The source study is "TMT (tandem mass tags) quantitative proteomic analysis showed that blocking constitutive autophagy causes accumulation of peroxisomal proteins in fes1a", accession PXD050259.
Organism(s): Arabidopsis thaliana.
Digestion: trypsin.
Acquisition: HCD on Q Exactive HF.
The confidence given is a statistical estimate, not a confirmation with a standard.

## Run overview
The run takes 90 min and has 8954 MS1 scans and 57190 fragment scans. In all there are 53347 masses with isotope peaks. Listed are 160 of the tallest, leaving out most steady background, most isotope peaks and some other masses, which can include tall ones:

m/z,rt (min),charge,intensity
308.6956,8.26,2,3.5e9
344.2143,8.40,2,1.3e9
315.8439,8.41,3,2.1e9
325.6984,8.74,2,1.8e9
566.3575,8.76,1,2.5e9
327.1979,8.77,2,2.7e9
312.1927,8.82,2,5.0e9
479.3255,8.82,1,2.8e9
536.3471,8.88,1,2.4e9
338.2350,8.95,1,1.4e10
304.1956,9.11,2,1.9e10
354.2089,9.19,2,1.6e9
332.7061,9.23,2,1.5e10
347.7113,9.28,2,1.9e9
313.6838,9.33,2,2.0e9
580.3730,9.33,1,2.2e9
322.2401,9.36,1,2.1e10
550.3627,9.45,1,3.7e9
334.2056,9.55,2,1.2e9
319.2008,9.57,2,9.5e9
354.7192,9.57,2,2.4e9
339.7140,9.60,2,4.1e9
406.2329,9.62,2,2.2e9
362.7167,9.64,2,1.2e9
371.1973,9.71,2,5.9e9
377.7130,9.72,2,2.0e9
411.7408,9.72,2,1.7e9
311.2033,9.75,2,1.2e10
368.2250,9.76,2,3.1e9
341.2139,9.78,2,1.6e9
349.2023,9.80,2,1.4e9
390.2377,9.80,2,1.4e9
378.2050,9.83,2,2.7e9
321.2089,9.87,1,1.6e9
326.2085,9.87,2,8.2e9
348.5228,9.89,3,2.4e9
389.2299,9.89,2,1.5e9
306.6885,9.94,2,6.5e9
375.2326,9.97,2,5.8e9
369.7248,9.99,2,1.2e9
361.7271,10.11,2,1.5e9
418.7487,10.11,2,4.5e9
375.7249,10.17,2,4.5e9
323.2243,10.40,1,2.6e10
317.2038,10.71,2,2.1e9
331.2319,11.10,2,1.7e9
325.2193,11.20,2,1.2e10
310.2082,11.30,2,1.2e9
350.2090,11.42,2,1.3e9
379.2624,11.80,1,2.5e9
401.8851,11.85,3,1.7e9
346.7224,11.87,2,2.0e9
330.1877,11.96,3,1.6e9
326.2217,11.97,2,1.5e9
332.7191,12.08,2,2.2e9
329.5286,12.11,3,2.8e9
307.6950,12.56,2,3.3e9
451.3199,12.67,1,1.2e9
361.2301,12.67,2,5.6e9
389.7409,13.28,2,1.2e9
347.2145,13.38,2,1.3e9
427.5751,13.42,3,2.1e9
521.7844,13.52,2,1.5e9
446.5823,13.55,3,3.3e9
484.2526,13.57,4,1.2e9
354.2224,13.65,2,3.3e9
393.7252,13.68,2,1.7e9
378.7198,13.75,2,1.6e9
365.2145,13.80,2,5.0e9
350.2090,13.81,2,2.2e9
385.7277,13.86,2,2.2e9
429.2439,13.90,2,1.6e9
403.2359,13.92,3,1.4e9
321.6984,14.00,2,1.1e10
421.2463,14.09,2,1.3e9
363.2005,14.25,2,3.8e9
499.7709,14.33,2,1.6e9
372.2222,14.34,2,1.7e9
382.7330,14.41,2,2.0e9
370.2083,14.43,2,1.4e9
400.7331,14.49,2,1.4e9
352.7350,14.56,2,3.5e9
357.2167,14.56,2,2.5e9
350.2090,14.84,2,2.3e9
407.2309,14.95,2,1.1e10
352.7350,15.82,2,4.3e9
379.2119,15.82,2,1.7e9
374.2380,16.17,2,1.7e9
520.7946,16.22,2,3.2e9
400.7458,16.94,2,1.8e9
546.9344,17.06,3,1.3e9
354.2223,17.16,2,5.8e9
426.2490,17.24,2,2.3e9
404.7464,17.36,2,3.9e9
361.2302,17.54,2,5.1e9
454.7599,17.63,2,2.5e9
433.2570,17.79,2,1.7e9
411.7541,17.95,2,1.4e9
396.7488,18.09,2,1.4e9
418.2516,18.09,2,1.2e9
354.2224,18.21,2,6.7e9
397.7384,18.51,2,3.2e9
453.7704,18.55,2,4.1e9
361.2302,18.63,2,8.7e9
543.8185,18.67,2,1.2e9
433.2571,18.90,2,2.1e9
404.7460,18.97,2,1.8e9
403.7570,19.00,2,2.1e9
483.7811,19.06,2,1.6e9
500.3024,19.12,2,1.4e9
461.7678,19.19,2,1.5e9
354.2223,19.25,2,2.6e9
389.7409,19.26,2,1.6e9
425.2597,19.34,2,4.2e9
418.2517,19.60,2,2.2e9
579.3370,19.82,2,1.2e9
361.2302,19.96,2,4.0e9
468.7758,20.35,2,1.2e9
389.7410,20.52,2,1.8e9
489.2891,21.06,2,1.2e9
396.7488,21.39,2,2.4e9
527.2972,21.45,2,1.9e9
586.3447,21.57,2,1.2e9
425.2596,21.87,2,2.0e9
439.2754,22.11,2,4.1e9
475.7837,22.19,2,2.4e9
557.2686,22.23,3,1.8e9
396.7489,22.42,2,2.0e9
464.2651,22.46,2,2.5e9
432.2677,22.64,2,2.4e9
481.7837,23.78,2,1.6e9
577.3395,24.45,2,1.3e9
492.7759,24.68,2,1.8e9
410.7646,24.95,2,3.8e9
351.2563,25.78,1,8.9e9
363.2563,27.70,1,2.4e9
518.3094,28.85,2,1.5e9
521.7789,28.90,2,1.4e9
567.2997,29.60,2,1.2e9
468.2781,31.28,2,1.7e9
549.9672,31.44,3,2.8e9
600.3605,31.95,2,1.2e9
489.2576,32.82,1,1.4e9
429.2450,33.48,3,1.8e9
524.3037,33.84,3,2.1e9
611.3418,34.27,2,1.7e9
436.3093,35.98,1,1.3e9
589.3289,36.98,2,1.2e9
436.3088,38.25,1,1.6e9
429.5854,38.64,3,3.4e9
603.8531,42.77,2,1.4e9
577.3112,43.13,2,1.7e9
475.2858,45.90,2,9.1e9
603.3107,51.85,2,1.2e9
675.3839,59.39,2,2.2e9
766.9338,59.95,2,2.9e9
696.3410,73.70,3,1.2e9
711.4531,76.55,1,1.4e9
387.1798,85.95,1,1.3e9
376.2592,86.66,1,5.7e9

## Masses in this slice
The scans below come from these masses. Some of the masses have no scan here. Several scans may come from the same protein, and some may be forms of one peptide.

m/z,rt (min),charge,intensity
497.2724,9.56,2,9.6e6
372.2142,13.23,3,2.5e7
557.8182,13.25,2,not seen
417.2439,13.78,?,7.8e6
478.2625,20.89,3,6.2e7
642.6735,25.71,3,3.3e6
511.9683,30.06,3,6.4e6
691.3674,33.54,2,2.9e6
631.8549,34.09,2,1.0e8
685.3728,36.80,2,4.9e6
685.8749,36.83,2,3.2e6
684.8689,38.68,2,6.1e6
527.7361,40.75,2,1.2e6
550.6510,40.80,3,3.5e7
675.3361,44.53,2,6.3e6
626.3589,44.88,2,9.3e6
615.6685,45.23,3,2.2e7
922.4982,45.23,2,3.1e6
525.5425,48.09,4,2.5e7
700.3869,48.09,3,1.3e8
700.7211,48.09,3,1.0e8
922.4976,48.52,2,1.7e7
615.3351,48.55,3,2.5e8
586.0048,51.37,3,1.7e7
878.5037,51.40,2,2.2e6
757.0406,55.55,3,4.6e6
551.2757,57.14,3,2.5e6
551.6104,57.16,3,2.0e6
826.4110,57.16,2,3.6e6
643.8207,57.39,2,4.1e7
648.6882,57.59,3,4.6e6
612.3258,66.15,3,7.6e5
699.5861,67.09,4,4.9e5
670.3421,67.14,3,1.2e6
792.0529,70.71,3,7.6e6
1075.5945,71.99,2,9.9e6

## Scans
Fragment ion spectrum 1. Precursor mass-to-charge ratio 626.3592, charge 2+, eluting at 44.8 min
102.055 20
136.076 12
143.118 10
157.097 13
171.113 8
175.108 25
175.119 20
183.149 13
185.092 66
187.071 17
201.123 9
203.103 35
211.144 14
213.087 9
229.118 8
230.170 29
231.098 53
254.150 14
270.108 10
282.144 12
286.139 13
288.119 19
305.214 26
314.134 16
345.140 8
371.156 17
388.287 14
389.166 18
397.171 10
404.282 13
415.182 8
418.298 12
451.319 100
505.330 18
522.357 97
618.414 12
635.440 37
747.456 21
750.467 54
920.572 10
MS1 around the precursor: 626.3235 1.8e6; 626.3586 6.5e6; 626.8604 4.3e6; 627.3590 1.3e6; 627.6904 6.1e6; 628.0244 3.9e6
Assignment: TTEGIDLAK(+304.21) [near certain, 99%]
Protein: Heat shock 70 kDa protein 10, mitochondrial (HSP70-10, Q9LDZ0)
Fragment assignments: 451.32 -> y1; 522.36 -> y2; 185.09 -> b2-H2O; 750.47 -> y4; 231.10 -> internal-TE; 635.44 -> y3; 203.10 -> b2; 305.21 -> tag ion; 175.11 -> a2; 102.06 -> imm(E); 288.12 -> internal-TEG; 389.17 -> b4; 505.33 -> y2-NH3; 371.16 -> b4-H2O; 187.07 -> internal-EG; 314.13 -> b3-H2O; 286.14 -> internal-GID; 618.41 -> y3-NH3; 270.11 -> internal-TEG-H2O; 143.12 -> internal-GI-CO; 920.57 -> y6; 213.09 -> internal-TE-H2O; 201.12 -> internal-ID-CO; 415.18 -> internal-EGID; 229.12 -> internal-ID; 171.11 -> internal-GI

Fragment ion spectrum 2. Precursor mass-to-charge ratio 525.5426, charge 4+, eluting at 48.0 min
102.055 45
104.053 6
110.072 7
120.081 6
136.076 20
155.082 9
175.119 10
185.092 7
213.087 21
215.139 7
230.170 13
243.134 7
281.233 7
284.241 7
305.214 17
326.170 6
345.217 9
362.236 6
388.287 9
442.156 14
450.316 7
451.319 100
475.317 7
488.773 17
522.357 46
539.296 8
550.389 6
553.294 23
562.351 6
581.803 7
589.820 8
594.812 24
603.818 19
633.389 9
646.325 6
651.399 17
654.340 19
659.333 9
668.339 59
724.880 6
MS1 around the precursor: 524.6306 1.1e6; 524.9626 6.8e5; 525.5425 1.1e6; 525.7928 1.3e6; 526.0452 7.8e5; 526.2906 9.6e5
Assignment: (+304.21)-RLDTGEETELEAK(+304.21) [near certain, 99%]
Protein: NADPH-dependent thioredoxin reductase 3 (NTRC, O22229)
Fragment assignments: 451.32 -> y1; 668.34 -> b9++; 522.36 -> y2; 102.06 -> imm(E); 594.81 -> b8-H2O++; 553.29 -> b7++; 603.82 -> b8++; 651.40 -> y3; 488.77 -> b6++; 305.21 -> tag ion; 345.22 -> b3++; 659.33 -> b9-H2O++; 633.39 -> y3-H2O; 215.14 -> internal-EL-CO; 243.13 -> internal-EL; 724.88 -> b10++

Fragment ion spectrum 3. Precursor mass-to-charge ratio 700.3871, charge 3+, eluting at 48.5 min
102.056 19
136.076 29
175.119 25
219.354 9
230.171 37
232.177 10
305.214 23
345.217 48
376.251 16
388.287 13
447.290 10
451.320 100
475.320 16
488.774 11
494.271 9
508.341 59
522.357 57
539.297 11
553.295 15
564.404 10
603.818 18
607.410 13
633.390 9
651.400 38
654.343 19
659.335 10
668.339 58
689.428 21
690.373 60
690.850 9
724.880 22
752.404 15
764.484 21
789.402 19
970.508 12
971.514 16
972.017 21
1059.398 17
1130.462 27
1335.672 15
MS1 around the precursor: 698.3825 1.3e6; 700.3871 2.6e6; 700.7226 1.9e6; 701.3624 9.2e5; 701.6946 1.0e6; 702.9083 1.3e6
Same neutral mass as scan 2, in a different charge state. Shared peaks include scan 2's b6++, b7++, b8++, b9++, b10++, y1, y2 and y3.
Assignment: (+304.21)-RLDTGEETELEAK(+304.21) [near certain, 99%]
Protein: NADPH-dependent thioredoxin reductase 3 (NTRC, O22229)
Fragment assignments: 451.32 -> y1; 668.34 -> b9++; 522.36 -> y2; 345.22 -> b3++; 651.40 -> y3; 305.21 -> tag ion; 724.88 -> b10++; 689.43 -> b3; 764.48 -> y4; 102.06 -> imm(E); 789.40 -> b11++; 603.82 -> b8++; 553.30 -> b7++; 1335.67 -> b9; 488.77 -> b6++; 659.34 -> b9-H2O++; 633.39 -> y3-H2O

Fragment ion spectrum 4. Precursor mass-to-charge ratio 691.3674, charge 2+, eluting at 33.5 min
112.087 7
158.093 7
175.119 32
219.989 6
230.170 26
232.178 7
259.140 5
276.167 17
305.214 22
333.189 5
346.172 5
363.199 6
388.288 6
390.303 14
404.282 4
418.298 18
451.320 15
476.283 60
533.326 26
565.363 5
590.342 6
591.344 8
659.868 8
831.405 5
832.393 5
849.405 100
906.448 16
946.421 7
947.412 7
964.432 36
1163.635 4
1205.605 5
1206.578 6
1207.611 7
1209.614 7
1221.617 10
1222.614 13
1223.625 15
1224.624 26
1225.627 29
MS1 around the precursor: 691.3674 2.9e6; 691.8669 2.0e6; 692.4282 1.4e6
Assignment: (+304.21)-IN(+0.98)GGSGDISTR [near certain, 99%]
Protein: hypothetical protein (AXX17_At3g07080, A0A384KNS6)
Fragment assignments: 849.41 -> y9; 476.28 -> y4; 964.43 -> y10; 175.12 -> y1; 533.33 -> b2; 305.21 -> tag ion; 418.30 -> b1; 276.17 -> y2; 906.45 -> b7; 390.30 -> a1; 158.09 -> y1-NH3; 112.09 -> imm(R-NH3); 1207.61 -> b10; 946.42 -> y10-H2O; 947.41 -> y10-NH3; 590.34 -> b3; 363.20 -> y3; 259.14 -> y2-NH3; 346.17 -> y3-NH3

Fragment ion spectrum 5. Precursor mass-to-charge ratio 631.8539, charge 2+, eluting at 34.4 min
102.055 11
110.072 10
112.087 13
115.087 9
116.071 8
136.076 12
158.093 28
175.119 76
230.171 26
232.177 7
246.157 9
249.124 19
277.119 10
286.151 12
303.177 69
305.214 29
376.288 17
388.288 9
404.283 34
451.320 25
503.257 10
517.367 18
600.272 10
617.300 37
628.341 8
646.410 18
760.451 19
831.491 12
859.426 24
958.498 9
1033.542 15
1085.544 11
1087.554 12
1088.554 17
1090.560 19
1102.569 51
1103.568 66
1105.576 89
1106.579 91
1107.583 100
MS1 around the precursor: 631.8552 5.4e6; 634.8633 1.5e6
Assignment: (+304.21)-VIENAEGAR [near certain, 99%]
Protein: Heat shock 70 kDa protein 10, mitochondrial (HSP70-10, Q9LDZ0)
Fragment assignments: 175.12 -> y1; 303.18 -> y3; 617.30 -> y6; 404.28 -> b1; 305.21 -> tag ion; 158.09 -> y1-NH3; 859.43 -> y8; 760.45 -> b4; 517.37 -> b2; 646.41 -> b3; 376.29 -> a1; 112.09 -> imm(R-NH3); 286.15 -> y3-NH3; 831.49 -> b5; 102.06 -> imm(E); 600.27 -> y6-NH3; 503.26 -> y5; 246.16 -> y2

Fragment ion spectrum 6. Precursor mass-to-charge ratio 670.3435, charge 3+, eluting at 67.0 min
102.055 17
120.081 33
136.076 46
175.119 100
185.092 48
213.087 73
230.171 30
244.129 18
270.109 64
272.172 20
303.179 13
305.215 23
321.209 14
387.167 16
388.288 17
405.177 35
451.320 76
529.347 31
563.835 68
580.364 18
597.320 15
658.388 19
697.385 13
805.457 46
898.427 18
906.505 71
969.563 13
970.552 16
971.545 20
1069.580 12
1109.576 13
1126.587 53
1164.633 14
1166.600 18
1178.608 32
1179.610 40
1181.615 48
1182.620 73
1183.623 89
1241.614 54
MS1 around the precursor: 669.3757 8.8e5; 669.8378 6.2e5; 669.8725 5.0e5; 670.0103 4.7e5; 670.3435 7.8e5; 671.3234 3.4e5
Assignment: (+304.21)-YEWDAVTGDSEK(+304.21) via the M+1 peak [toss-up, 60%]
Protein: ENHANCED DISEASE RESISTANCE protein (DUF1336) (At5g35180, F4JYC1), if the peptide is right
Fragment assignments: 451.32 -> y1; 136.08 -> imm(Y); 305.22 -> tag ion; 898.43 -> b4; 580.36 -> y2; 102.06 -> imm(E); 597.32 -> b2

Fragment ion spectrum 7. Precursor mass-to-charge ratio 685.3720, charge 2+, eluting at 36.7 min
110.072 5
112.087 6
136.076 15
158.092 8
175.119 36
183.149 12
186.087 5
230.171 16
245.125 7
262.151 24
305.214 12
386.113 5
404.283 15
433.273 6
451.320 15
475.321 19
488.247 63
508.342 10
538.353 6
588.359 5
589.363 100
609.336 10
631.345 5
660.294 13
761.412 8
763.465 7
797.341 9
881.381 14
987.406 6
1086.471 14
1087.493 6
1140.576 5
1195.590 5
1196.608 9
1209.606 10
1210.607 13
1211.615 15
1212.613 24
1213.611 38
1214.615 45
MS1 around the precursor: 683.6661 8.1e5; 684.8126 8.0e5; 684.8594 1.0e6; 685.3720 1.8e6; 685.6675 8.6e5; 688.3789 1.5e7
Assignment: (+304.21)-QQAEYALSR [near certain, 99%]
Protein: ENHANCED DISEASE RESISTANCE protein (DUF1336) (At5g35180, F4JYC1)
Fragment assignments: 175.12 -> y1; 262.15 -> y2; 136.08 -> imm(Y); 305.21 -> tag ion; 609.34 -> y5; 761.41 -> b4; 158.09 -> y1-NH3; 245.13 -> y2-NH3; 112.09 -> imm(R-NH3); 433.27 -> b1

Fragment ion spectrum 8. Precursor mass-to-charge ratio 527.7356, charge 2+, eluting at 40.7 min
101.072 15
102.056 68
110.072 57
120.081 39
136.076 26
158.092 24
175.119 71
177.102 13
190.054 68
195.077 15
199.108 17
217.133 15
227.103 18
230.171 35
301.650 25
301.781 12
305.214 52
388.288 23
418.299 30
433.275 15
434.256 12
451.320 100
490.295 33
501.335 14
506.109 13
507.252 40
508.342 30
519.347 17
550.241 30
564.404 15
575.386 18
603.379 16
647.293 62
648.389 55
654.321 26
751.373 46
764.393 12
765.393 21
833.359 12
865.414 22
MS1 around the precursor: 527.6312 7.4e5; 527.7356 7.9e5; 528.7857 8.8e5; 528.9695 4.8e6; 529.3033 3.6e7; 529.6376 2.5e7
Assignment: (+42.01)-M(+15.99)NPFSSGTR [near certain, 99%]
Protein: AP-1 complex subunit gamma-2 (At1g60070, Q9ZUI6) (or a close relative)
Fragment assignments: 175.12 -> y1; 190.05 -> b1; 751.37 -> y7; 507.25 -> y5; 120.08 -> imm(F); 654.32 -> y6; 158.09 -> y1-NH3; 865.41 -> y8

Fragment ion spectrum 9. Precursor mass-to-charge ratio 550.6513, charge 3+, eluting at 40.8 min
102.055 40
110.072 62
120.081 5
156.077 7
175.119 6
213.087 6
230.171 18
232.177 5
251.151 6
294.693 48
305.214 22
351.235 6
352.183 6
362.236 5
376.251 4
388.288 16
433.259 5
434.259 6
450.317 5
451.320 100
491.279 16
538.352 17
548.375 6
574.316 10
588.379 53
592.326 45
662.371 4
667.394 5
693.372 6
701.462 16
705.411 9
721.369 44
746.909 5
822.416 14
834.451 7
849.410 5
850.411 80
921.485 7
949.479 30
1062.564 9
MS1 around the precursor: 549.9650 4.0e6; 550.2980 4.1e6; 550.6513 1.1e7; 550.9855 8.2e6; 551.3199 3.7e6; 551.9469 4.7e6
Assignment: (+304.21)-GETEEVLHK(+304.21) [near certain, 99%]
Protein: Polyadenylate-binding protein-interacting protein 4 (CID4, Q94AM9)
Fragment assignments: 451.32 -> y1; 850.41 -> b5; 110.07 -> imm(H); 588.38 -> y2; 294.69 -> y2++; 592.33 -> b3; 721.37 -> b4; 102.06 -> imm(E); 949.48 -> b6; 305.21 -> tag ion; 701.46 -> y3; 491.28 -> b2; 822.42 -> a5; 574.32 -> b3-H2O; 1062.56 -> b7; 921.49 -> a6; 251.15 -> internal-LH; 351.24 -> y3++; 693.37 -> a4; 362.24 -> b1

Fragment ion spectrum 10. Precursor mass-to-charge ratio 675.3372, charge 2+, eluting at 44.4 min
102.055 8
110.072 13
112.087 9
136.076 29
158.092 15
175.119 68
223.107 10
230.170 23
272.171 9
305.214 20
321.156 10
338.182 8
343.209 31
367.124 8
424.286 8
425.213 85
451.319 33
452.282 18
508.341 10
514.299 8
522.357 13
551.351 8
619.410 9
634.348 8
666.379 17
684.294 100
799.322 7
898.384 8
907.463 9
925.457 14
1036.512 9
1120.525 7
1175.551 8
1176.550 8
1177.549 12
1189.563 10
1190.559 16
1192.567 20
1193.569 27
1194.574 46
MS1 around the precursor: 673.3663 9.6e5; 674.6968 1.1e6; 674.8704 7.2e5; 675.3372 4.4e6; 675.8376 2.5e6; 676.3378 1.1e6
Assignment: (+304.21)-FVDGSDSYR [near certain, 99%]
Protein: ENHANCED DISEASE RESISTANCE protein (DUF1336) (At5g35180, F4JYC1)
Fragment assignments: 684.29 -> y6; 425.21 -> y3; 175.12 -> y1; 136.08 -> imm(Y); 305.21 -> tag ion; 452.28 -> b1; 666.38 -> b3; 158.09 -> y1-NH3; 925.46 -> b6; 321.16 -> y2-NH3; 112.09 -> imm(R-NH3); 338.18 -> y2; 1176.55 -> b8 isotope; 551.35 -> b2; 898.38 -> y8; 424.29 -> a1; 1175.55 -> b8; 799.32 -> y7

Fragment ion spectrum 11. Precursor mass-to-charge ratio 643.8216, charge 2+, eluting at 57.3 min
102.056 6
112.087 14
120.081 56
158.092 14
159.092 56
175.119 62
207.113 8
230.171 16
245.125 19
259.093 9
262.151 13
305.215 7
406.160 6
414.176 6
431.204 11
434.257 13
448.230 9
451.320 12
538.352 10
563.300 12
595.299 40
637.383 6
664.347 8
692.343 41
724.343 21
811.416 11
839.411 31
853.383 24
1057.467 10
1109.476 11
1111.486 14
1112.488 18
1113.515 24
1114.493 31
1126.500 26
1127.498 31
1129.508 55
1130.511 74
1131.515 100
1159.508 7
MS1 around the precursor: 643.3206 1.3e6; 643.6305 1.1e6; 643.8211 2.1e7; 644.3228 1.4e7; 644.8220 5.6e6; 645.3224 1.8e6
Assignment: (+304.21)-EEEFWSR [near certain, 99%]
Protein: NADPH-dependent thioredoxin reductase 3 (NTRC, O22229)
Fragment assignments: 175.12 -> y1; 120.08 -> imm(F); 159.09 -> imm(W); 692.34 -> b3; 595.30 -> y4; 839.41 -> b4; 853.38 -> y6; 724.34 -> y5; 245.13 -> y2-NH3; 158.09 -> y1-NH3; 112.09 -> imm(R-NH3); 262.15 -> y2; 434.26 -> b1; 563.30 -> b2; 811.42 -> a4; 431.20 -> y3-NH3; 448.23 -> y3; 259.09 -> internal-EE; 664.35 -> a3; 305.22 -> tag ion; 102.06 -> imm(E); 406.16 -> internal-EEF

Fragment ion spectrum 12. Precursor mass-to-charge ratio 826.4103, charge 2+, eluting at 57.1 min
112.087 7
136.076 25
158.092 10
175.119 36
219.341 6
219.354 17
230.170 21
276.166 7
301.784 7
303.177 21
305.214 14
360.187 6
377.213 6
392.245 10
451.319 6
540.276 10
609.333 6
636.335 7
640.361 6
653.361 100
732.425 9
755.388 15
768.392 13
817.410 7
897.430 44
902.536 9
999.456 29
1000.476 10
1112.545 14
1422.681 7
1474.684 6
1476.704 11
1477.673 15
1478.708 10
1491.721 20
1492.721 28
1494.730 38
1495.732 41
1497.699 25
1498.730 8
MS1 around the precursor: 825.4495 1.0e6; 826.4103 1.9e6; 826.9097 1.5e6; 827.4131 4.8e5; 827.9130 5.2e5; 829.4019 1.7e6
Assignment: (+304.21)-STFDEDLYTTR [near certain, 99%]
Protein: Polyadenylate-binding protein-interacting protein 4 (CID4, Q94AM9)
Fragment assignments: 653.36 -> y5; 897.43 -> y7; 175.12 -> y1; 999.46 -> b6; 136.08 -> imm(Y); 755.39 -> b4; 305.21 -> tag ion; 1112.55 -> b7; 768.39 -> y6; 158.09 -> y1-NH3; 540.28 -> y4; 392.25 -> b1; 817.41 -> precursor-H2O++; 276.17 -> y2; 636.34 -> y5-NH3; 112.09 -> imm(R-NH3); 640.36 -> b3; 377.21 -> y3; 360.19 -> y3-NH3

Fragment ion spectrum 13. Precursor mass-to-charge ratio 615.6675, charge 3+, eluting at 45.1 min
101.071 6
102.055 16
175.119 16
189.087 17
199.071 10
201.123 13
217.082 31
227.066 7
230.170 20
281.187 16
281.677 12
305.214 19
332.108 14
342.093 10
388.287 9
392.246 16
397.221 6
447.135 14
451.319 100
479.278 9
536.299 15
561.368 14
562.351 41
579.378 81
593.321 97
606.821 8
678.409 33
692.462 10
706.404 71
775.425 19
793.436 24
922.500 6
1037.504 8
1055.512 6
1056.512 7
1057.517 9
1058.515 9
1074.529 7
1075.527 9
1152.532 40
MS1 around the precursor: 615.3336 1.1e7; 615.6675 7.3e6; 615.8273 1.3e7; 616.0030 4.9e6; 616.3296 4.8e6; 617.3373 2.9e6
Assignment: (+304.21)-SSGGLSEDDIQK(+304.21) via the M+1 peak [near certain, 99%]
Protein: Heat shock 70 kDa protein 10, mitochondrial (HSP70-10, Q9LDZ0)
Fragment assignments: 451.32 -> y1; 593.32 -> b4; 579.38 -> y2; 706.40 -> b5; 562.35 -> y2-NH3; 1152.53 -> b9; 678.41 -> a5; 217.08 -> internal-SE; 793.44 -> b6; 305.21 -> tag ion; 775.43 -> b6-H2O; 189.09 -> internal-SE-CO; 392.25 -> b1; 102.06 -> imm(E); 536.30 -> b3; 561.37 -> y2-H2O; 332.11 -> internal-SED; 447.14 -> internal-SEDD; 201.12 -> internal-LS; 281.68 -> y2-NH3++; 692.46 -> y3; 199.07 -> internal-SE-H2O; 479.28 -> b2; 1037.50 -> b8; 922.50 -> precursor++; 101.07 -> imm(Q)

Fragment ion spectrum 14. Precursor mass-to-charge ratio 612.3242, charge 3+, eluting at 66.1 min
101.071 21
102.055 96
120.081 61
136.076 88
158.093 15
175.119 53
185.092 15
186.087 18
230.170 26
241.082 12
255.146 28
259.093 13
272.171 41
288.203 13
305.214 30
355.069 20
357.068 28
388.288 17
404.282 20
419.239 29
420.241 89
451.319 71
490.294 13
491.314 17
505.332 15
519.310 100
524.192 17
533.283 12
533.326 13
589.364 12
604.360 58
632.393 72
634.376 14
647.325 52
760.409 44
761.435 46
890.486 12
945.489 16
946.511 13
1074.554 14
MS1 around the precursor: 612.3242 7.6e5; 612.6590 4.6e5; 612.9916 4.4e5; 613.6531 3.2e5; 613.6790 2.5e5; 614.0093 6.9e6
Assignment: (+304.21)-DVLEEGQINNFPR [near certain, 99%]
Protein: AP-1 complex subunit gamma-2 (At1g60070, Q9ZUI6)
Fragment assignments: 519.31 -> b2; 102.06 -> imm(E); 420.24 -> b1; 632.39 -> b3; 120.08 -> imm(F); 175.12 -> y1; 647.33 -> y5; 761.44 -> b4; 760.41 -> y6; 272.17 -> y2; 305.21 -> tag ion; 419.24 -> y3; 255.15 -> y2-NH3; 101.07 -> imm(Q); 186.09 -> internal-GQ; 491.31 -> a2; 945.49 -> y8; 158.09 -> y1-NH3; 259.09 -> internal-EE; 890.49 -> b5; 241.08 -> internal-EE-H2O; 533.28 -> y4

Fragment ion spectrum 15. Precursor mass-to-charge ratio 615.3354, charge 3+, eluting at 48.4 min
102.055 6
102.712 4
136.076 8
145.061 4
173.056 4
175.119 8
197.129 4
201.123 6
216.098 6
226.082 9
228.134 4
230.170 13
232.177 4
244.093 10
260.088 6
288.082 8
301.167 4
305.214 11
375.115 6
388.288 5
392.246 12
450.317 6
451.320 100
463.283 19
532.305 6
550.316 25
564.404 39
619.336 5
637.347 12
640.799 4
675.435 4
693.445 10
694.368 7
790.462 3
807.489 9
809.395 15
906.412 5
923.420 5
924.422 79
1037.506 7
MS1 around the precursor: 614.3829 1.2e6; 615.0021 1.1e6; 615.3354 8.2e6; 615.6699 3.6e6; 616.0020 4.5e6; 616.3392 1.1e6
Assignment: (+304.21)-SASSGDDLNEIK(+304.21) [near certain, 99%]
Protein: Heat shock 70 kDa protein 10, mitochondrial (HSP70-10, Q9LDZ0)
Fragment assignments: 451.32 -> y1; 924.42 -> b7; 564.40 -> y2; 550.32 -> b3; 463.28 -> b2; 809.40 -> b6; 637.35 -> b4; 392.25 -> b1; 305.21 -> tag ion; 693.45 -> y3; 244.09 -> internal-NE; 807.49 -> y4; 226.08 -> internal-NE-H2O; 288.08 -> internal-GDD; 1037.51 -> b8; 694.37 -> b5; 375.12 -> internal-SGDD; 532.31 -> b3-H2O; 216.10 -> internal-NE-CO; 260.09 -> internal-SGD; 102.06 -> imm(E); 906.41 -> b7-H2O; 619.34 -> b4-H2O; 675.44 -> y3-H2O; 173.06 -> internal-GD; 228.13 -> internal-LN; 145.06 -> internal-SG; 790.46 -> y4-NH3

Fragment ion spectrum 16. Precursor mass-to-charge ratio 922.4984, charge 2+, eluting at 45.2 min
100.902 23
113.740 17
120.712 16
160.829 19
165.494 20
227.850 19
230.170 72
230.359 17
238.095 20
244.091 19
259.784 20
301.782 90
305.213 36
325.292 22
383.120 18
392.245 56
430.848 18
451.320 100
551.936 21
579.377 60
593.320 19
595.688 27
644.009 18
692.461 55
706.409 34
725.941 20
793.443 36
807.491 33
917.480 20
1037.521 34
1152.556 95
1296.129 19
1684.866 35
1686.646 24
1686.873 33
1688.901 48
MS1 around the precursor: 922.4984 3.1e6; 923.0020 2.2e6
Assignment: (+304.21)-SSGGLSEDDIQK(+304.21) [near certain, 99%]
Protein: Heat shock 70 kDa protein 10, mitochondrial (HSP70-10, Q9LDZ0)
Fragment assignments: 451.32 -> y1; 1152.56 -> b9; 579.38 -> y2; 392.25 -> b1; 692.46 -> y3; 305.21 -> tag ion; 793.44 -> b6; 1037.52 -> b8; 706.41 -> b5; 807.49 -> y4; 593.32 -> b4

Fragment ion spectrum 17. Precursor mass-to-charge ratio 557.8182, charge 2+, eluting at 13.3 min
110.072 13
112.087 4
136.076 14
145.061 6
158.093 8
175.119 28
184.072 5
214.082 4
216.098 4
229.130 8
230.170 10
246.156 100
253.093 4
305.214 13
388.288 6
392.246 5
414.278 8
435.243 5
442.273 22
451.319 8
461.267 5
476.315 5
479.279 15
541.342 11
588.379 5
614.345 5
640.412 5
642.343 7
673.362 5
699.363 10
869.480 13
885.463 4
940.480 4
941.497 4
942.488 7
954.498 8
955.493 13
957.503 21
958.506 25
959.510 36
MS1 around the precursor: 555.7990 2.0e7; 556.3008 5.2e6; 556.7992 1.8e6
Assignment: (+304.21)-HVVNDAR [near certain, 98%]
Protein: TRUD domain-containing protein (AN1_LOCUS11774, A0A654F5B2)
Fragment assignments: 246.16 -> y2; 175.12 -> y1; 442.27 -> b1; 110.07 -> imm(H); 305.21 -> tag ion; 869.48 -> b5; 541.34 -> b2; 229.13 -> y2-NH3; 414.28 -> a1; 158.09 -> y1-NH3; 640.41 -> b3; 673.36 -> y6; 435.24 -> b5++; 112.09 -> imm(R-NH3)

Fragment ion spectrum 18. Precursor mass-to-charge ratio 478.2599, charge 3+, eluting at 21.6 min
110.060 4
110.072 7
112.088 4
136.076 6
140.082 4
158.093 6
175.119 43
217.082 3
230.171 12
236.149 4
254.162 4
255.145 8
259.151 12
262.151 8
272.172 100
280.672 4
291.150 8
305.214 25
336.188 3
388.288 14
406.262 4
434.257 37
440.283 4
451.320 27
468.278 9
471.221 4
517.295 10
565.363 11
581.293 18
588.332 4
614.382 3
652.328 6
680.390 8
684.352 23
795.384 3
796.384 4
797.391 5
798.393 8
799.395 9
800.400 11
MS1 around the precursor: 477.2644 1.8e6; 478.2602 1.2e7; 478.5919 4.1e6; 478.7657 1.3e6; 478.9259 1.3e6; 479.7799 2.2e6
Assignment: (+304.21)-EM(+15.99)ATDNK(+304.21) [near certain, 99%]
Protein: Heat shock 70 kDa protein 10, mitochondrial (HSP70-10, Q9LDZ0)
Fragment assignments: 434.26 -> b1; 451.32 -> y1; 305.21 -> tag ion; 581.29 -> b2; 565.36 -> y2; 517.30 -> b2-CH4SO; 680.39 -> y3; 652.33 -> b3; 588.33 -> b3-CH4SO; 406.26 -> a1

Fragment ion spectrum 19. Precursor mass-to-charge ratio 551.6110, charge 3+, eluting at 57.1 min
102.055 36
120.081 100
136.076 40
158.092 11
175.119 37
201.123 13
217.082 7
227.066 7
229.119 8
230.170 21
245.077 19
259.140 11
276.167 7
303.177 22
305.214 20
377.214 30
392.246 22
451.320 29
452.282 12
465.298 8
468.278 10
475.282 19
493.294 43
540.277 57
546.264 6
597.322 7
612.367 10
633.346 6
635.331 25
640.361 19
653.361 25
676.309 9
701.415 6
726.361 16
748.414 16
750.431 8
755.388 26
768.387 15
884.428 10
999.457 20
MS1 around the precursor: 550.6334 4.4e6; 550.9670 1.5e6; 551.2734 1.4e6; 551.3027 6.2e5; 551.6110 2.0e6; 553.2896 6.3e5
Assignment: (+304.21)-STFDEDLYTTR via the M+1 peak [near certain, 99%]
Protein: Polyadenylate-binding protein-interacting protein 4 (CID4, Q94AM9)
Fragment assignments: 120.08 -> imm(F); 540.28 -> y4; 493.29 -> b2; 136.08 -> imm(Y); 175.12 -> y1; 102.06 -> imm(E); 377.21 -> y3; 755.39 -> b4; 653.36 -> y5; 392.25 -> b1; 305.21 -> tag ion; 999.46 -> b6; 640.36 -> b3; 475.28 -> b2-H2O; 245.08 -> internal-DE; 768.39 -> y6; 201.12 -> internal-DL-CO; 259.14 -> y2-NH3; 158.09 -> y1-NH3; 612.37 -> a3; 884.43 -> b5; 465.30 -> a2; 229.12 -> internal-DL; 276.17 -> y2; 217.08 -> internal-DE-CO; 227.07 -> internal-DE-H2O

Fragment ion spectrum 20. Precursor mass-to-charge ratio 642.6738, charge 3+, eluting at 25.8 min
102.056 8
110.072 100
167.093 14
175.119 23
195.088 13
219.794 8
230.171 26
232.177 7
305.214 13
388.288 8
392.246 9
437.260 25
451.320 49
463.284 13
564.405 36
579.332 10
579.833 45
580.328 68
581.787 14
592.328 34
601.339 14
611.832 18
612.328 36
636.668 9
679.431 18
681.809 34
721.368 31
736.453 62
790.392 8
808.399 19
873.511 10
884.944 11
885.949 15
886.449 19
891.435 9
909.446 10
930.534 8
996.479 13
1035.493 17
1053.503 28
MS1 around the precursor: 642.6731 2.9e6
Assignment: (+304.21)-SAEESTSGHGDIK(+304.21) [near certain, 99%]
Protein: Polyadenylate-binding protein-interacting protein 4 (CID4, Q94AM9)
Fragment assignments: 110.07 -> imm(H); 736.45 -> y4; 451.32 -> y1; 564.41 -> y2; 681.81 -> b11++; 592.33 -> b3; 721.37 -> b4; 1053.50 -> b8; 437.26 -> y5++; 808.40 -> b5; 679.43 -> y3; 1035.49 -> b8-H2O; 167.09 -> internal-GH-CO; 463.28 -> b2; 195.09 -> internal-GH; 305.21 -> tag ion; 996.48 -> b7; 873.51 -> y5; 909.45 -> b6; 392.25 -> b1; 636.67 -> precursor-H2O+++; 891.44 -> b6-H2O; 930.53 -> y6; 790.39 -> b5-H2O; 102.06 -> imm(E)

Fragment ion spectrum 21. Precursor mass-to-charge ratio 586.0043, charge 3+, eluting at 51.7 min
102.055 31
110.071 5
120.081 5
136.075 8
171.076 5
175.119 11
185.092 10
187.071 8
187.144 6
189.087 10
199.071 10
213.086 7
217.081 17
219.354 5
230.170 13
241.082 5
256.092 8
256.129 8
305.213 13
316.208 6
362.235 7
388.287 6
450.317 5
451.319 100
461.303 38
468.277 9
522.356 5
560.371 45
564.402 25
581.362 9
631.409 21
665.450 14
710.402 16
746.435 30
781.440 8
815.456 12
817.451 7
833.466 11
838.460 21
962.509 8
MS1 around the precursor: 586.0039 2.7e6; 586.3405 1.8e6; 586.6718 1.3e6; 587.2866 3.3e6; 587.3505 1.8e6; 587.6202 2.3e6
Assignment: (+304.21)-GVVADSEETIK(+304.21) [near certain, 99%]
Protein: TRUD domain-containing protein (AN1_LOCUS11774, A0A654F5B2)
Fragment assignments: 451.32 -> y1; 560.37 -> b3; 461.30 -> b2; 102.06 -> imm(E); 746.44 -> b5; 564.40 -> y2; 631.41 -> b4; 217.08 -> internal-SE; 665.45 -> y3; 305.21 -> tag ion; 815.46 -> b6-H2O; 833.47 -> b6; 199.07 -> internal-SE-H2O; 189.09 -> internal-SE-CO; 962.51 -> b7; 187.07 -> internal-AD; 362.24 -> b1

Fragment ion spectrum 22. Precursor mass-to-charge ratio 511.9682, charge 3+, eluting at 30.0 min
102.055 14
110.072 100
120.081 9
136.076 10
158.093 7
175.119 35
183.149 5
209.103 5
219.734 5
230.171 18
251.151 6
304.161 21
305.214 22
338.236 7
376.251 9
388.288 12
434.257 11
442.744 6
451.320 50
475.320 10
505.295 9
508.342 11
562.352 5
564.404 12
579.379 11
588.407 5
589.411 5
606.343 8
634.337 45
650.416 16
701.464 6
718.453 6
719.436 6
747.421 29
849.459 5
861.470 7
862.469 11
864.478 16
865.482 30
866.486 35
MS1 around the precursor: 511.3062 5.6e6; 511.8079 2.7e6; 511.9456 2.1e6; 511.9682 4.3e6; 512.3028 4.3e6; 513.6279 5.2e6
Assignment: (+304.21)-EAELHAQK(+304.21) [near certain, 99%]
Protein: Heat shock 70 kDa protein 10, mitochondrial (HSP70-10, Q9LDZ0)
Fragment assignments: 110.07 -> imm(H); 451.32 -> y1; 634.34 -> b3; 747.42 -> b4; 305.21 -> tag ion; 650.42 -> y3; 102.06 -> imm(E); 434.26 -> b1; 579.38 -> y2; 505.30 -> b2; 606.34 -> a3; 442.74 -> b5++; 251.15 -> internal-LH; 562.35 -> y2-NH3; 209.10 -> internal-HA

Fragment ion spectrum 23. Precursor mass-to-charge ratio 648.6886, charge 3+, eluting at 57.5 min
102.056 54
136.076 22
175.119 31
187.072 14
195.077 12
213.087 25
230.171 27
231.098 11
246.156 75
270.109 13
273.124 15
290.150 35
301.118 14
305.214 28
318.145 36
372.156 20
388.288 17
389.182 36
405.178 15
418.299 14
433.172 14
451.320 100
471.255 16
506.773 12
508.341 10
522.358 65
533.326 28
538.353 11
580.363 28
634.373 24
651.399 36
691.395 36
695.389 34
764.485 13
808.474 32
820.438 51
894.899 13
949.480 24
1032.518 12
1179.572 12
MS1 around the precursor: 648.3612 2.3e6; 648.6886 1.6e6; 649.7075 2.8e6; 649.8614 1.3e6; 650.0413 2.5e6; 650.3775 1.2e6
Assignment: (+304.21)-LDTGEETELEAK(+304.21) via the M+1 peak [near certain, 99%]
Protein: NADPH-dependent thioredoxin reductase 3 (NTRC, O22229)
Fragment assignments: 451.32 -> y1; 522.36 -> y2; 102.06 -> imm(E); 820.44 -> b5; 691.40 -> b4; 651.40 -> y3; 305.21 -> tag ion; 533.33 -> b2; 949.48 -> b6; 634.37 -> b3; 418.30 -> b1; 764.49 -> y4; 1032.52 -> b7-H2O; 1179.57 -> b8

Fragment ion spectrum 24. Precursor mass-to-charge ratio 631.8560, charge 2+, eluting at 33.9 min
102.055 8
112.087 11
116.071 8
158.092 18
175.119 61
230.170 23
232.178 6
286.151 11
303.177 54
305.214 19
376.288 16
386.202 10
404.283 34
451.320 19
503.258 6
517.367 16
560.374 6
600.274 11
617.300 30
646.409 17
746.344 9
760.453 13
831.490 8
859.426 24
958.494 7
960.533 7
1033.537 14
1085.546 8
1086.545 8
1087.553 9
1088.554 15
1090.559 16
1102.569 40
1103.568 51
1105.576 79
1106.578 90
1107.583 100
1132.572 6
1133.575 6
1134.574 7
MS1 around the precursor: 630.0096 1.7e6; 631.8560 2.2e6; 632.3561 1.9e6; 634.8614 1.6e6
The same precursor as scan 5. Shared peaks include scan 5's b3, b4, b5, y1, y3, y5, y6 and y8.
Assignment: (+304.21)-VIENAEGAR [near certain, 99%]
Protein: Heat shock 70 kDa protein 10, mitochondrial (HSP70-10, Q9LDZ0)
Fragment assignments: 175.12 -> y1; 303.18 -> y3; 404.28 -> b1; 617.30 -> y6; 859.43 -> y8; 305.21 -> tag ion; 158.09 -> y1-NH3; 646.41 -> b3; 376.29 -> a1; 517.37 -> b2; 760.45 -> b4; 600.27 -> y6-NH3; 286.15 -> y3-NH3; 112.09 -> imm(R-NH3); 746.34 -> y7; 831.49 -> b5; 102.06 -> imm(E); 960.53 -> b6; 503.26 -> y5

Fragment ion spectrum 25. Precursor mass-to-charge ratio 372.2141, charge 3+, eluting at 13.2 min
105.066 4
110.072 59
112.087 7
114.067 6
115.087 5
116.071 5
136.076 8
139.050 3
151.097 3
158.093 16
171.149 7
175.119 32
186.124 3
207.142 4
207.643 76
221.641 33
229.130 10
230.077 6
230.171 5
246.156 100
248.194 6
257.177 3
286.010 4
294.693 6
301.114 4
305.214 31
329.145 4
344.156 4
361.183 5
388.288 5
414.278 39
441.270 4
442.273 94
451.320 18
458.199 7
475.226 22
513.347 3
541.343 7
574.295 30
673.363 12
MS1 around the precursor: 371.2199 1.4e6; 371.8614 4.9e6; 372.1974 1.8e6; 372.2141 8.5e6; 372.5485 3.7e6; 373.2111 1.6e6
Same neutral mass as scan 17, in a different charge state and at about the same time. Shared peaks include that scan's b1, b2, y1, y2 and y6.
Assignment: (+304.21)-HVVNDAR [near certain, 99%]
Protein: TRUD domain-containing protein (AN1_LOCUS11774, A0A654F5B2)
Fragment assignments: 246.16 -> y2; 442.27 -> b1; 110.07 -> imm(H); 414.28 -> a1; 221.64 -> b1++; 175.12 -> y1; 305.21 -> tag ion; 574.30 -> y5; 475.23 -> y4; 158.09 -> y1-NH3; 673.36 -> y6; 229.13 -> y2-NH3; 458.20 -> y4-NH3; 112.09 -> imm(R-NH3); 541.34 -> b2; 230.08 -> internal-ND; 361.18 -> y3; 329.15 -> internal-VND; 301.11 -> internal-NDA; 344.16 -> y3-NH3; 513.35 -> a2

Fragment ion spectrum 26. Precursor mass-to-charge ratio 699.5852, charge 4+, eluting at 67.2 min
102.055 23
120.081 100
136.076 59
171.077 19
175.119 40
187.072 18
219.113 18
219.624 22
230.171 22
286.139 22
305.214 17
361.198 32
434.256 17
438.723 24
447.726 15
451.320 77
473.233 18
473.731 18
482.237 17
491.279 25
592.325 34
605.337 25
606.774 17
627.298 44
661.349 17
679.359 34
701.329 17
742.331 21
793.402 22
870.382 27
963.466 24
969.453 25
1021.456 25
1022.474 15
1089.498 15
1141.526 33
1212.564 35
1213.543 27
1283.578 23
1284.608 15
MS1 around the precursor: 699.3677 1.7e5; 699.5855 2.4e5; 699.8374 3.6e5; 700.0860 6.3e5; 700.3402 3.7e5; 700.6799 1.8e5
Assignment: (+304.21)-EGTSNTSVEGVFAAGDVQDHEWR [near certain, 99%]
Protein: NADPH-dependent thioredoxin reductase 3 (NTRC, O22229)
Fragment assignments: 120.08 -> imm(F); 627.30 -> y4; 175.12 -> y1; 679.36 -> b4; 592.33 -> b3; 361.20 -> y2; 870.38 -> y6; 969.45 -> y7; 491.28 -> b2; 963.47 -> b7-H2O; 102.06 -> imm(E); 1283.58 -> y11; 793.40 -> b5; 286.14 -> internal-VEG; 742.33 -> y5; 219.11 -> internal-FA; 187.07 -> internal-EG; 305.21 -> tag ion; 661.35 -> b4-H2O; 434.26 -> b1; 606.77 -> y10++

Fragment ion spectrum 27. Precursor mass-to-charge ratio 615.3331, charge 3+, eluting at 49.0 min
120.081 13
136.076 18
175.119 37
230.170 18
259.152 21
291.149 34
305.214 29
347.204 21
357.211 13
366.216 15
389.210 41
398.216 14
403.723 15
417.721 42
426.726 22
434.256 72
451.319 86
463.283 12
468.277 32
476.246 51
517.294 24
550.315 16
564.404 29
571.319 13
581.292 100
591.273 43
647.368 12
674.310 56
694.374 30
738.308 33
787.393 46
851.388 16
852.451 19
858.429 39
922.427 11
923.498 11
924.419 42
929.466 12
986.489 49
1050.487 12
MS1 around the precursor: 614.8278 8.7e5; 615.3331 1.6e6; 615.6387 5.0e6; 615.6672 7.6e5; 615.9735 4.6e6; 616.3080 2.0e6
Same precursor as scan 15. The peaks in common include scan 15's b2, b3, b5, b7, y1 and y2.
Assignment: (+304.21)-SASSGDDLNEIK(+304.21) [near certain, 99%]
Protein: Heat shock 70 kDa protein 10, mitochondrial (HSP70-10, Q9LDZ0)
Fragment assignments: 451.32 -> y1; 924.42 -> b7; 694.37 -> b5; 564.40 -> y2; 305.21 -> tag ion; 550.32 -> b3; 463.28 -> b2
Probable second peptide in the scan: (+304.21)-EM(+15.99)LTGAALM(+15.99)DEATR, charge 3, m/z 615.64; its peaks: 175.12 -> y1; 347.20 -> y3; 476.25 -> y4; 581.29 -> b2; 591.27 -> y5; 738.31 -> y6; 851.39 -> y7; 852.45 -> b5; 922.43 -> y8; 1050.49 -> y10

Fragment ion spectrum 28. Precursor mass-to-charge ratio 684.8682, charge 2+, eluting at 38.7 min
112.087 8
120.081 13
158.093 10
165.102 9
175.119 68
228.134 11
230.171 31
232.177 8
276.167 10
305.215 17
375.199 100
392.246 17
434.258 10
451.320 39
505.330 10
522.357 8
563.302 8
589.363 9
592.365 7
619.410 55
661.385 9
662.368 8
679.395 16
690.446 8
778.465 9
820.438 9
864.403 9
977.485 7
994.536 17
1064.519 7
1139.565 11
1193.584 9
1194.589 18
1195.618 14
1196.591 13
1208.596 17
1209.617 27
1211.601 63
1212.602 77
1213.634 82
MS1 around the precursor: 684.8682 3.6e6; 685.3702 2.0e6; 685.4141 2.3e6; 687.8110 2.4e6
Assignment: (+304.21)-SISSVTDAER [near certain, 99%]
Protein: TRUD domain-containing protein (AN1_LOCUS11774, A0A654F5B2)
Fragment assignments: 375.20 -> y3; 175.12 -> y1; 994.54 -> b7; 392.25 -> b1; 305.22 -> tag ion; 679.40 -> b4; 158.09 -> y1-NH3; 505.33 -> b2; 864.40 -> y8; 778.47 -> b5; 661.39 -> b4-H2O; 112.09 -> imm(R-NH3); 592.37 -> b3; 977.49 -> y9

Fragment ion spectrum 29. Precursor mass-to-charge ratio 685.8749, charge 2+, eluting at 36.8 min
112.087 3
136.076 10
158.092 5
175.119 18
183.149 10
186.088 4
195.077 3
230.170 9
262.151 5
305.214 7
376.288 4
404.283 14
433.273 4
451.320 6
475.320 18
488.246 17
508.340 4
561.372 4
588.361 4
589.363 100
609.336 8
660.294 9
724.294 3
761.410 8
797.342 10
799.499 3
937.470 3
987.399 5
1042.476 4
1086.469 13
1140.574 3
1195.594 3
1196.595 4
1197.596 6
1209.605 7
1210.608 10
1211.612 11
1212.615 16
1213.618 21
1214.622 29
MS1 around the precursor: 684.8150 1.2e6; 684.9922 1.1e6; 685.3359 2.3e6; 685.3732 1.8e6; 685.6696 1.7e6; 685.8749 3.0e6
Assignment: (+304.21)-QQAEYALSR via the M+1 peak [likely, 70%]
Protein: ENHANCED DISEASE RESISTANCE protein (DUF1336) (At5g35180, F4JYC1), if the peptide is right
Fragment assignments: 175.12 -> y1; 136.08 -> imm(Y); 761.41 -> b4; 609.34 -> y5; 305.21 -> tag ion; 262.15 -> y2; 158.09 -> y1-NH3; 433.27 -> b1; 937.47 -> y8; 112.09 -> imm(R-NH3)

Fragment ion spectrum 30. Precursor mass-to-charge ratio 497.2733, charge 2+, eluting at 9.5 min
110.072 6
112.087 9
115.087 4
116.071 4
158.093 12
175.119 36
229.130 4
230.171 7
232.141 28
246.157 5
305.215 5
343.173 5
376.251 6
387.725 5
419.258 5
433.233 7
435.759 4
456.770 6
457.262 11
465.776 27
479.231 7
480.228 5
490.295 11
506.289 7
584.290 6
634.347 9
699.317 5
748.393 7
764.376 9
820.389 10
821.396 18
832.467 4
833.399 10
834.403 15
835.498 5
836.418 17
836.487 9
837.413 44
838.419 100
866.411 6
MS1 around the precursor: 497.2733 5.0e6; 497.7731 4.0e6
Assignment: (+304.21)-GGSQNAR [near certain, 98%]
Protein: CO(2)-response secreted protease (CRSP, Q9LNU1)
Fragment assignments: 175.12 -> y1; 158.09 -> y1-NH3; 634.35 -> b4; 112.09 -> imm(R-NH3); 506.29 -> b3; 748.39 -> b5; 305.22 -> tag ion; 419.26 -> b2; 343.17 -> y3-NH3; 246.16 -> y2; 229.13 -> y2-NH3

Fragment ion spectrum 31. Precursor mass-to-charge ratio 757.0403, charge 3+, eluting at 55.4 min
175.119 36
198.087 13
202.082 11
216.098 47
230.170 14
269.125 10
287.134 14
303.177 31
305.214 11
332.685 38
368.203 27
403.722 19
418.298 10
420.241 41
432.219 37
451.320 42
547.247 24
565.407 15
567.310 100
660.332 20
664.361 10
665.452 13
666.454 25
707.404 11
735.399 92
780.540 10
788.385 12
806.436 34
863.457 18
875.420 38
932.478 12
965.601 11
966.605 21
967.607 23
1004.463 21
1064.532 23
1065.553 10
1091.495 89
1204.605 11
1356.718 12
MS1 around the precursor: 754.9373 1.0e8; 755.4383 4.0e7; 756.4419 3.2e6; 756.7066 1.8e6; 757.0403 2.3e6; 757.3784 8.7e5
Assignment: (+304.21)-DFPAAGSNISESQLDEQR via the M+1 peak [near certain, 99%]
Protein: Polyadenylate-binding protein-interacting protein 4 (CID4, Q94AM9)
Fragment assignments: 567.31 -> b2; 735.40 -> b4; 1091.50 -> y9; 216.10 -> internal-SQ; 420.24 -> b1; 875.42 -> y7; 432.22 -> y3; 175.12 -> y1; 806.44 -> b5; 303.18 -> y2; 547.25 -> y4; 1064.53 -> b8; 1004.46 -> y8; 660.33 -> y5; 863.46 -> b6; 287.13 -> internal-AAGS; 198.09 -> internal-SQ-H2O; 788.39 -> y6; 932.48 -> b7-H2O; 707.40 -> a4; 202.08 -> internal-SN; 305.21 -> tag ion; 664.36 -> b3

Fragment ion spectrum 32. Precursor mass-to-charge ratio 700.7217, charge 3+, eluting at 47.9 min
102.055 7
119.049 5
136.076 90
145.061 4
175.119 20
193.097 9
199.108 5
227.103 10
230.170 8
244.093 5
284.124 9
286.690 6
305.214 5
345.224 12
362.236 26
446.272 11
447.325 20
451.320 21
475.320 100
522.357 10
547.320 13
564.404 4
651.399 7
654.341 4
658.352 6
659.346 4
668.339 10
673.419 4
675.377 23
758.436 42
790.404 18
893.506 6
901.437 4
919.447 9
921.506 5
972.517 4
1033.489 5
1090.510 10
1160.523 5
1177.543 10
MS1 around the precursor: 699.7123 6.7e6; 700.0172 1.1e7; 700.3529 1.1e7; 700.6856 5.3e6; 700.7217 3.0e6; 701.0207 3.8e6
Assignment: (+304.21)-RLDTGEETELEAK(+304.21) via the M+1 peak [very likely, 85%]
Protein: NADPH-dependent thioredoxin reductase 3 (NTRC, O22229)
Fragment assignments: 451.32 -> y1; 522.36 -> y2; 668.34 -> b9++; 651.40 -> y3; 102.06 -> imm(E); 305.21 -> tag ion

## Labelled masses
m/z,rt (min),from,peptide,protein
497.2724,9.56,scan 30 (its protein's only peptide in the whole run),(+304.21)-GGSQNAR,CRSP (rests on one peptide)
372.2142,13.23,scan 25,(+304.21)-HVVNDAR,TRUD domain-containing protein (A0A654F5B2)
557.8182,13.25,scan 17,(+304.21)-HVVNDAR,TRUD domain-containing protein (A0A654F5B2)
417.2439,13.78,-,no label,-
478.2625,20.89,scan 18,(+304.21)-EM(+15.99)ATDNK(+304.21),HSP70-10
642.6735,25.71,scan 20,(+304.21)-SAEESTSGHGDIK(+304.21),CID4
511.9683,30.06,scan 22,(+304.21)-EAELHAQK(+304.21),HSP70-10
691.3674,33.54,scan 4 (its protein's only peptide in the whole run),(+304.21)-IN(+0.98)GGSGDISTR,hypothetical protein (A0A384KNS6) (rests on one peptide)
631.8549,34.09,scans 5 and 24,(+304.21)-VIENAEGAR,HSP70-10
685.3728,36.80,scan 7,(+304.21)-QQAEYALSR,ENHANCED DISEASE RESISTANCE protein (DUF1336) (F4JYC1)
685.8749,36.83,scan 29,(+304.21)-QQAEYALSR via the M+1 peak (uncertain),"ENHANCED DISEASE RESISTANCE protein (DUF1336) (F4JYC1), if the peptide is right"
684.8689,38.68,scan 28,(+304.21)-SISSVTDAER,TRUD domain-containing protein (A0A654F5B2)
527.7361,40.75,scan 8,(+42.01)-M(+15.99)NPFSSGTR,At1g60070 (or a close relative)
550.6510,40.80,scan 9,(+304.21)-GETEEVLHK(+304.21),CID4
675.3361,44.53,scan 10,(+304.21)-FVDGSDSYR,ENHANCED DISEASE RESISTANCE protein (DUF1336) (F4JYC1)
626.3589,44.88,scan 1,TTEGIDLAK(+304.21),HSP70-10
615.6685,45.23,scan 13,(+304.21)-SSGGLSEDDIQK(+304.21) via the M+1 peak,HSP70-10
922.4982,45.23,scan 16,(+304.21)-SSGGLSEDDIQK(+304.21),HSP70-10
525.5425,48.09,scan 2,(+304.21)-RLDTGEETELEAK(+304.21),NTRC
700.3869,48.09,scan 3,(+304.21)-RLDTGEETELEAK(+304.21),NTRC
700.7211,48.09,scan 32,(+304.21)-RLDTGEETELEAK(+304.21) via the M+1 peak,NTRC
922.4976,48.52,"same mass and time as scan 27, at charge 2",(+304.21)-SASSGDDLNEIK(+304.21),HSP70-10
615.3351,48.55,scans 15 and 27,(+304.21)-SASSGDDLNEIK(+304.21),HSP70-10
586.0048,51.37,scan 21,(+304.21)-GVVADSEETIK(+304.21),TRUD domain-containing protein (A0A654F5B2)
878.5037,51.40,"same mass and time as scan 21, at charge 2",(+304.21)-GVVADSEETIK(+304.21),TRUD domain-containing protein (A0A654F5B2)
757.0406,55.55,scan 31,(+304.21)-DFPAAGSNISESQLDEQR via the M+1 peak,CID4
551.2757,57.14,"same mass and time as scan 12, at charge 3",(+304.21)-STFDEDLYTTR,CID4
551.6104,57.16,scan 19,(+304.21)-STFDEDLYTTR via the M+1 peak,CID4
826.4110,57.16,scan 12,(+304.21)-STFDEDLYTTR,CID4
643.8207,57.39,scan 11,(+304.21)-EEEFWSR,NTRC
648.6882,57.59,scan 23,(+304.21)-LDTGEETELEAK(+304.21) via the M+1 peak,NTRC
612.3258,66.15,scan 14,(+304.21)-DVLEEGQINNFPR,At1g60070
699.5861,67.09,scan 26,(+304.21)-EGTSNTSVEGVFAAGDVQDHEWR,NTRC
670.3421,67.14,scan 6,(+304.21)-YEWDAVTGDSEK(+304.21) via the M+1 peak (uncertain),"ENHANCED DISEASE RESISTANCE protein (DUF1336) (F4JYC1), if the peptide is right"
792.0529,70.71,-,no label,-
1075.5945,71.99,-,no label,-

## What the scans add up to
- Scans 1, 5, 13, 15, 16, 18, 22, 24 and 27: 6 peptides of Heat shock 70 kDa protein 10, mitochondrial (HSP70-10, Q9LDZ0). These scans cover residues 81-89, 295-303, 495-501, 552-563, 567-574 and 623-634 of its 682 residues.
- Scans 2, 3, 11, 23, 26 and 32: 4 peptides of NADPH-dependent thioredoxin reductase 3 (NTRC, O22229). These scans cover residues 206-212, 306-318 and 349-371 of its 529 residues.
- Scans 7 and 10: 2 peptides of ENHANCED DISEASE RESISTANCE protein (DUF1336) (At5g35180, F4JYC1). These scans cover residues 166-174 and 695-703 of its 811 residues. Scans 6 and 29 may belong here too.
- Scans 8 and 14: 2 peptides of AP-1 complex subunit gamma-2 (At1g60070, Q9ZUI6). These scans cover residues 1-9 and 848-860 of its 862 residues. 1 of the peptides could also come from a close relative.
- Scans 9, 12, 19, 20 and 31: 4 peptides of Polyadenylate-binding protein-interacting protein 4 (CID4, Q94AM9). These scans cover residues 18-26, 210-220, 350-367 and 380-392 of its 595 residues.
- Scans 17, 21, 25 and 28: 3 peptides of TRUD domain-containing protein (AN1_LOCUS11774, A0A654F5B2). These scans cover residues 118-127, 322-332 and 403-409 of its 731 residues.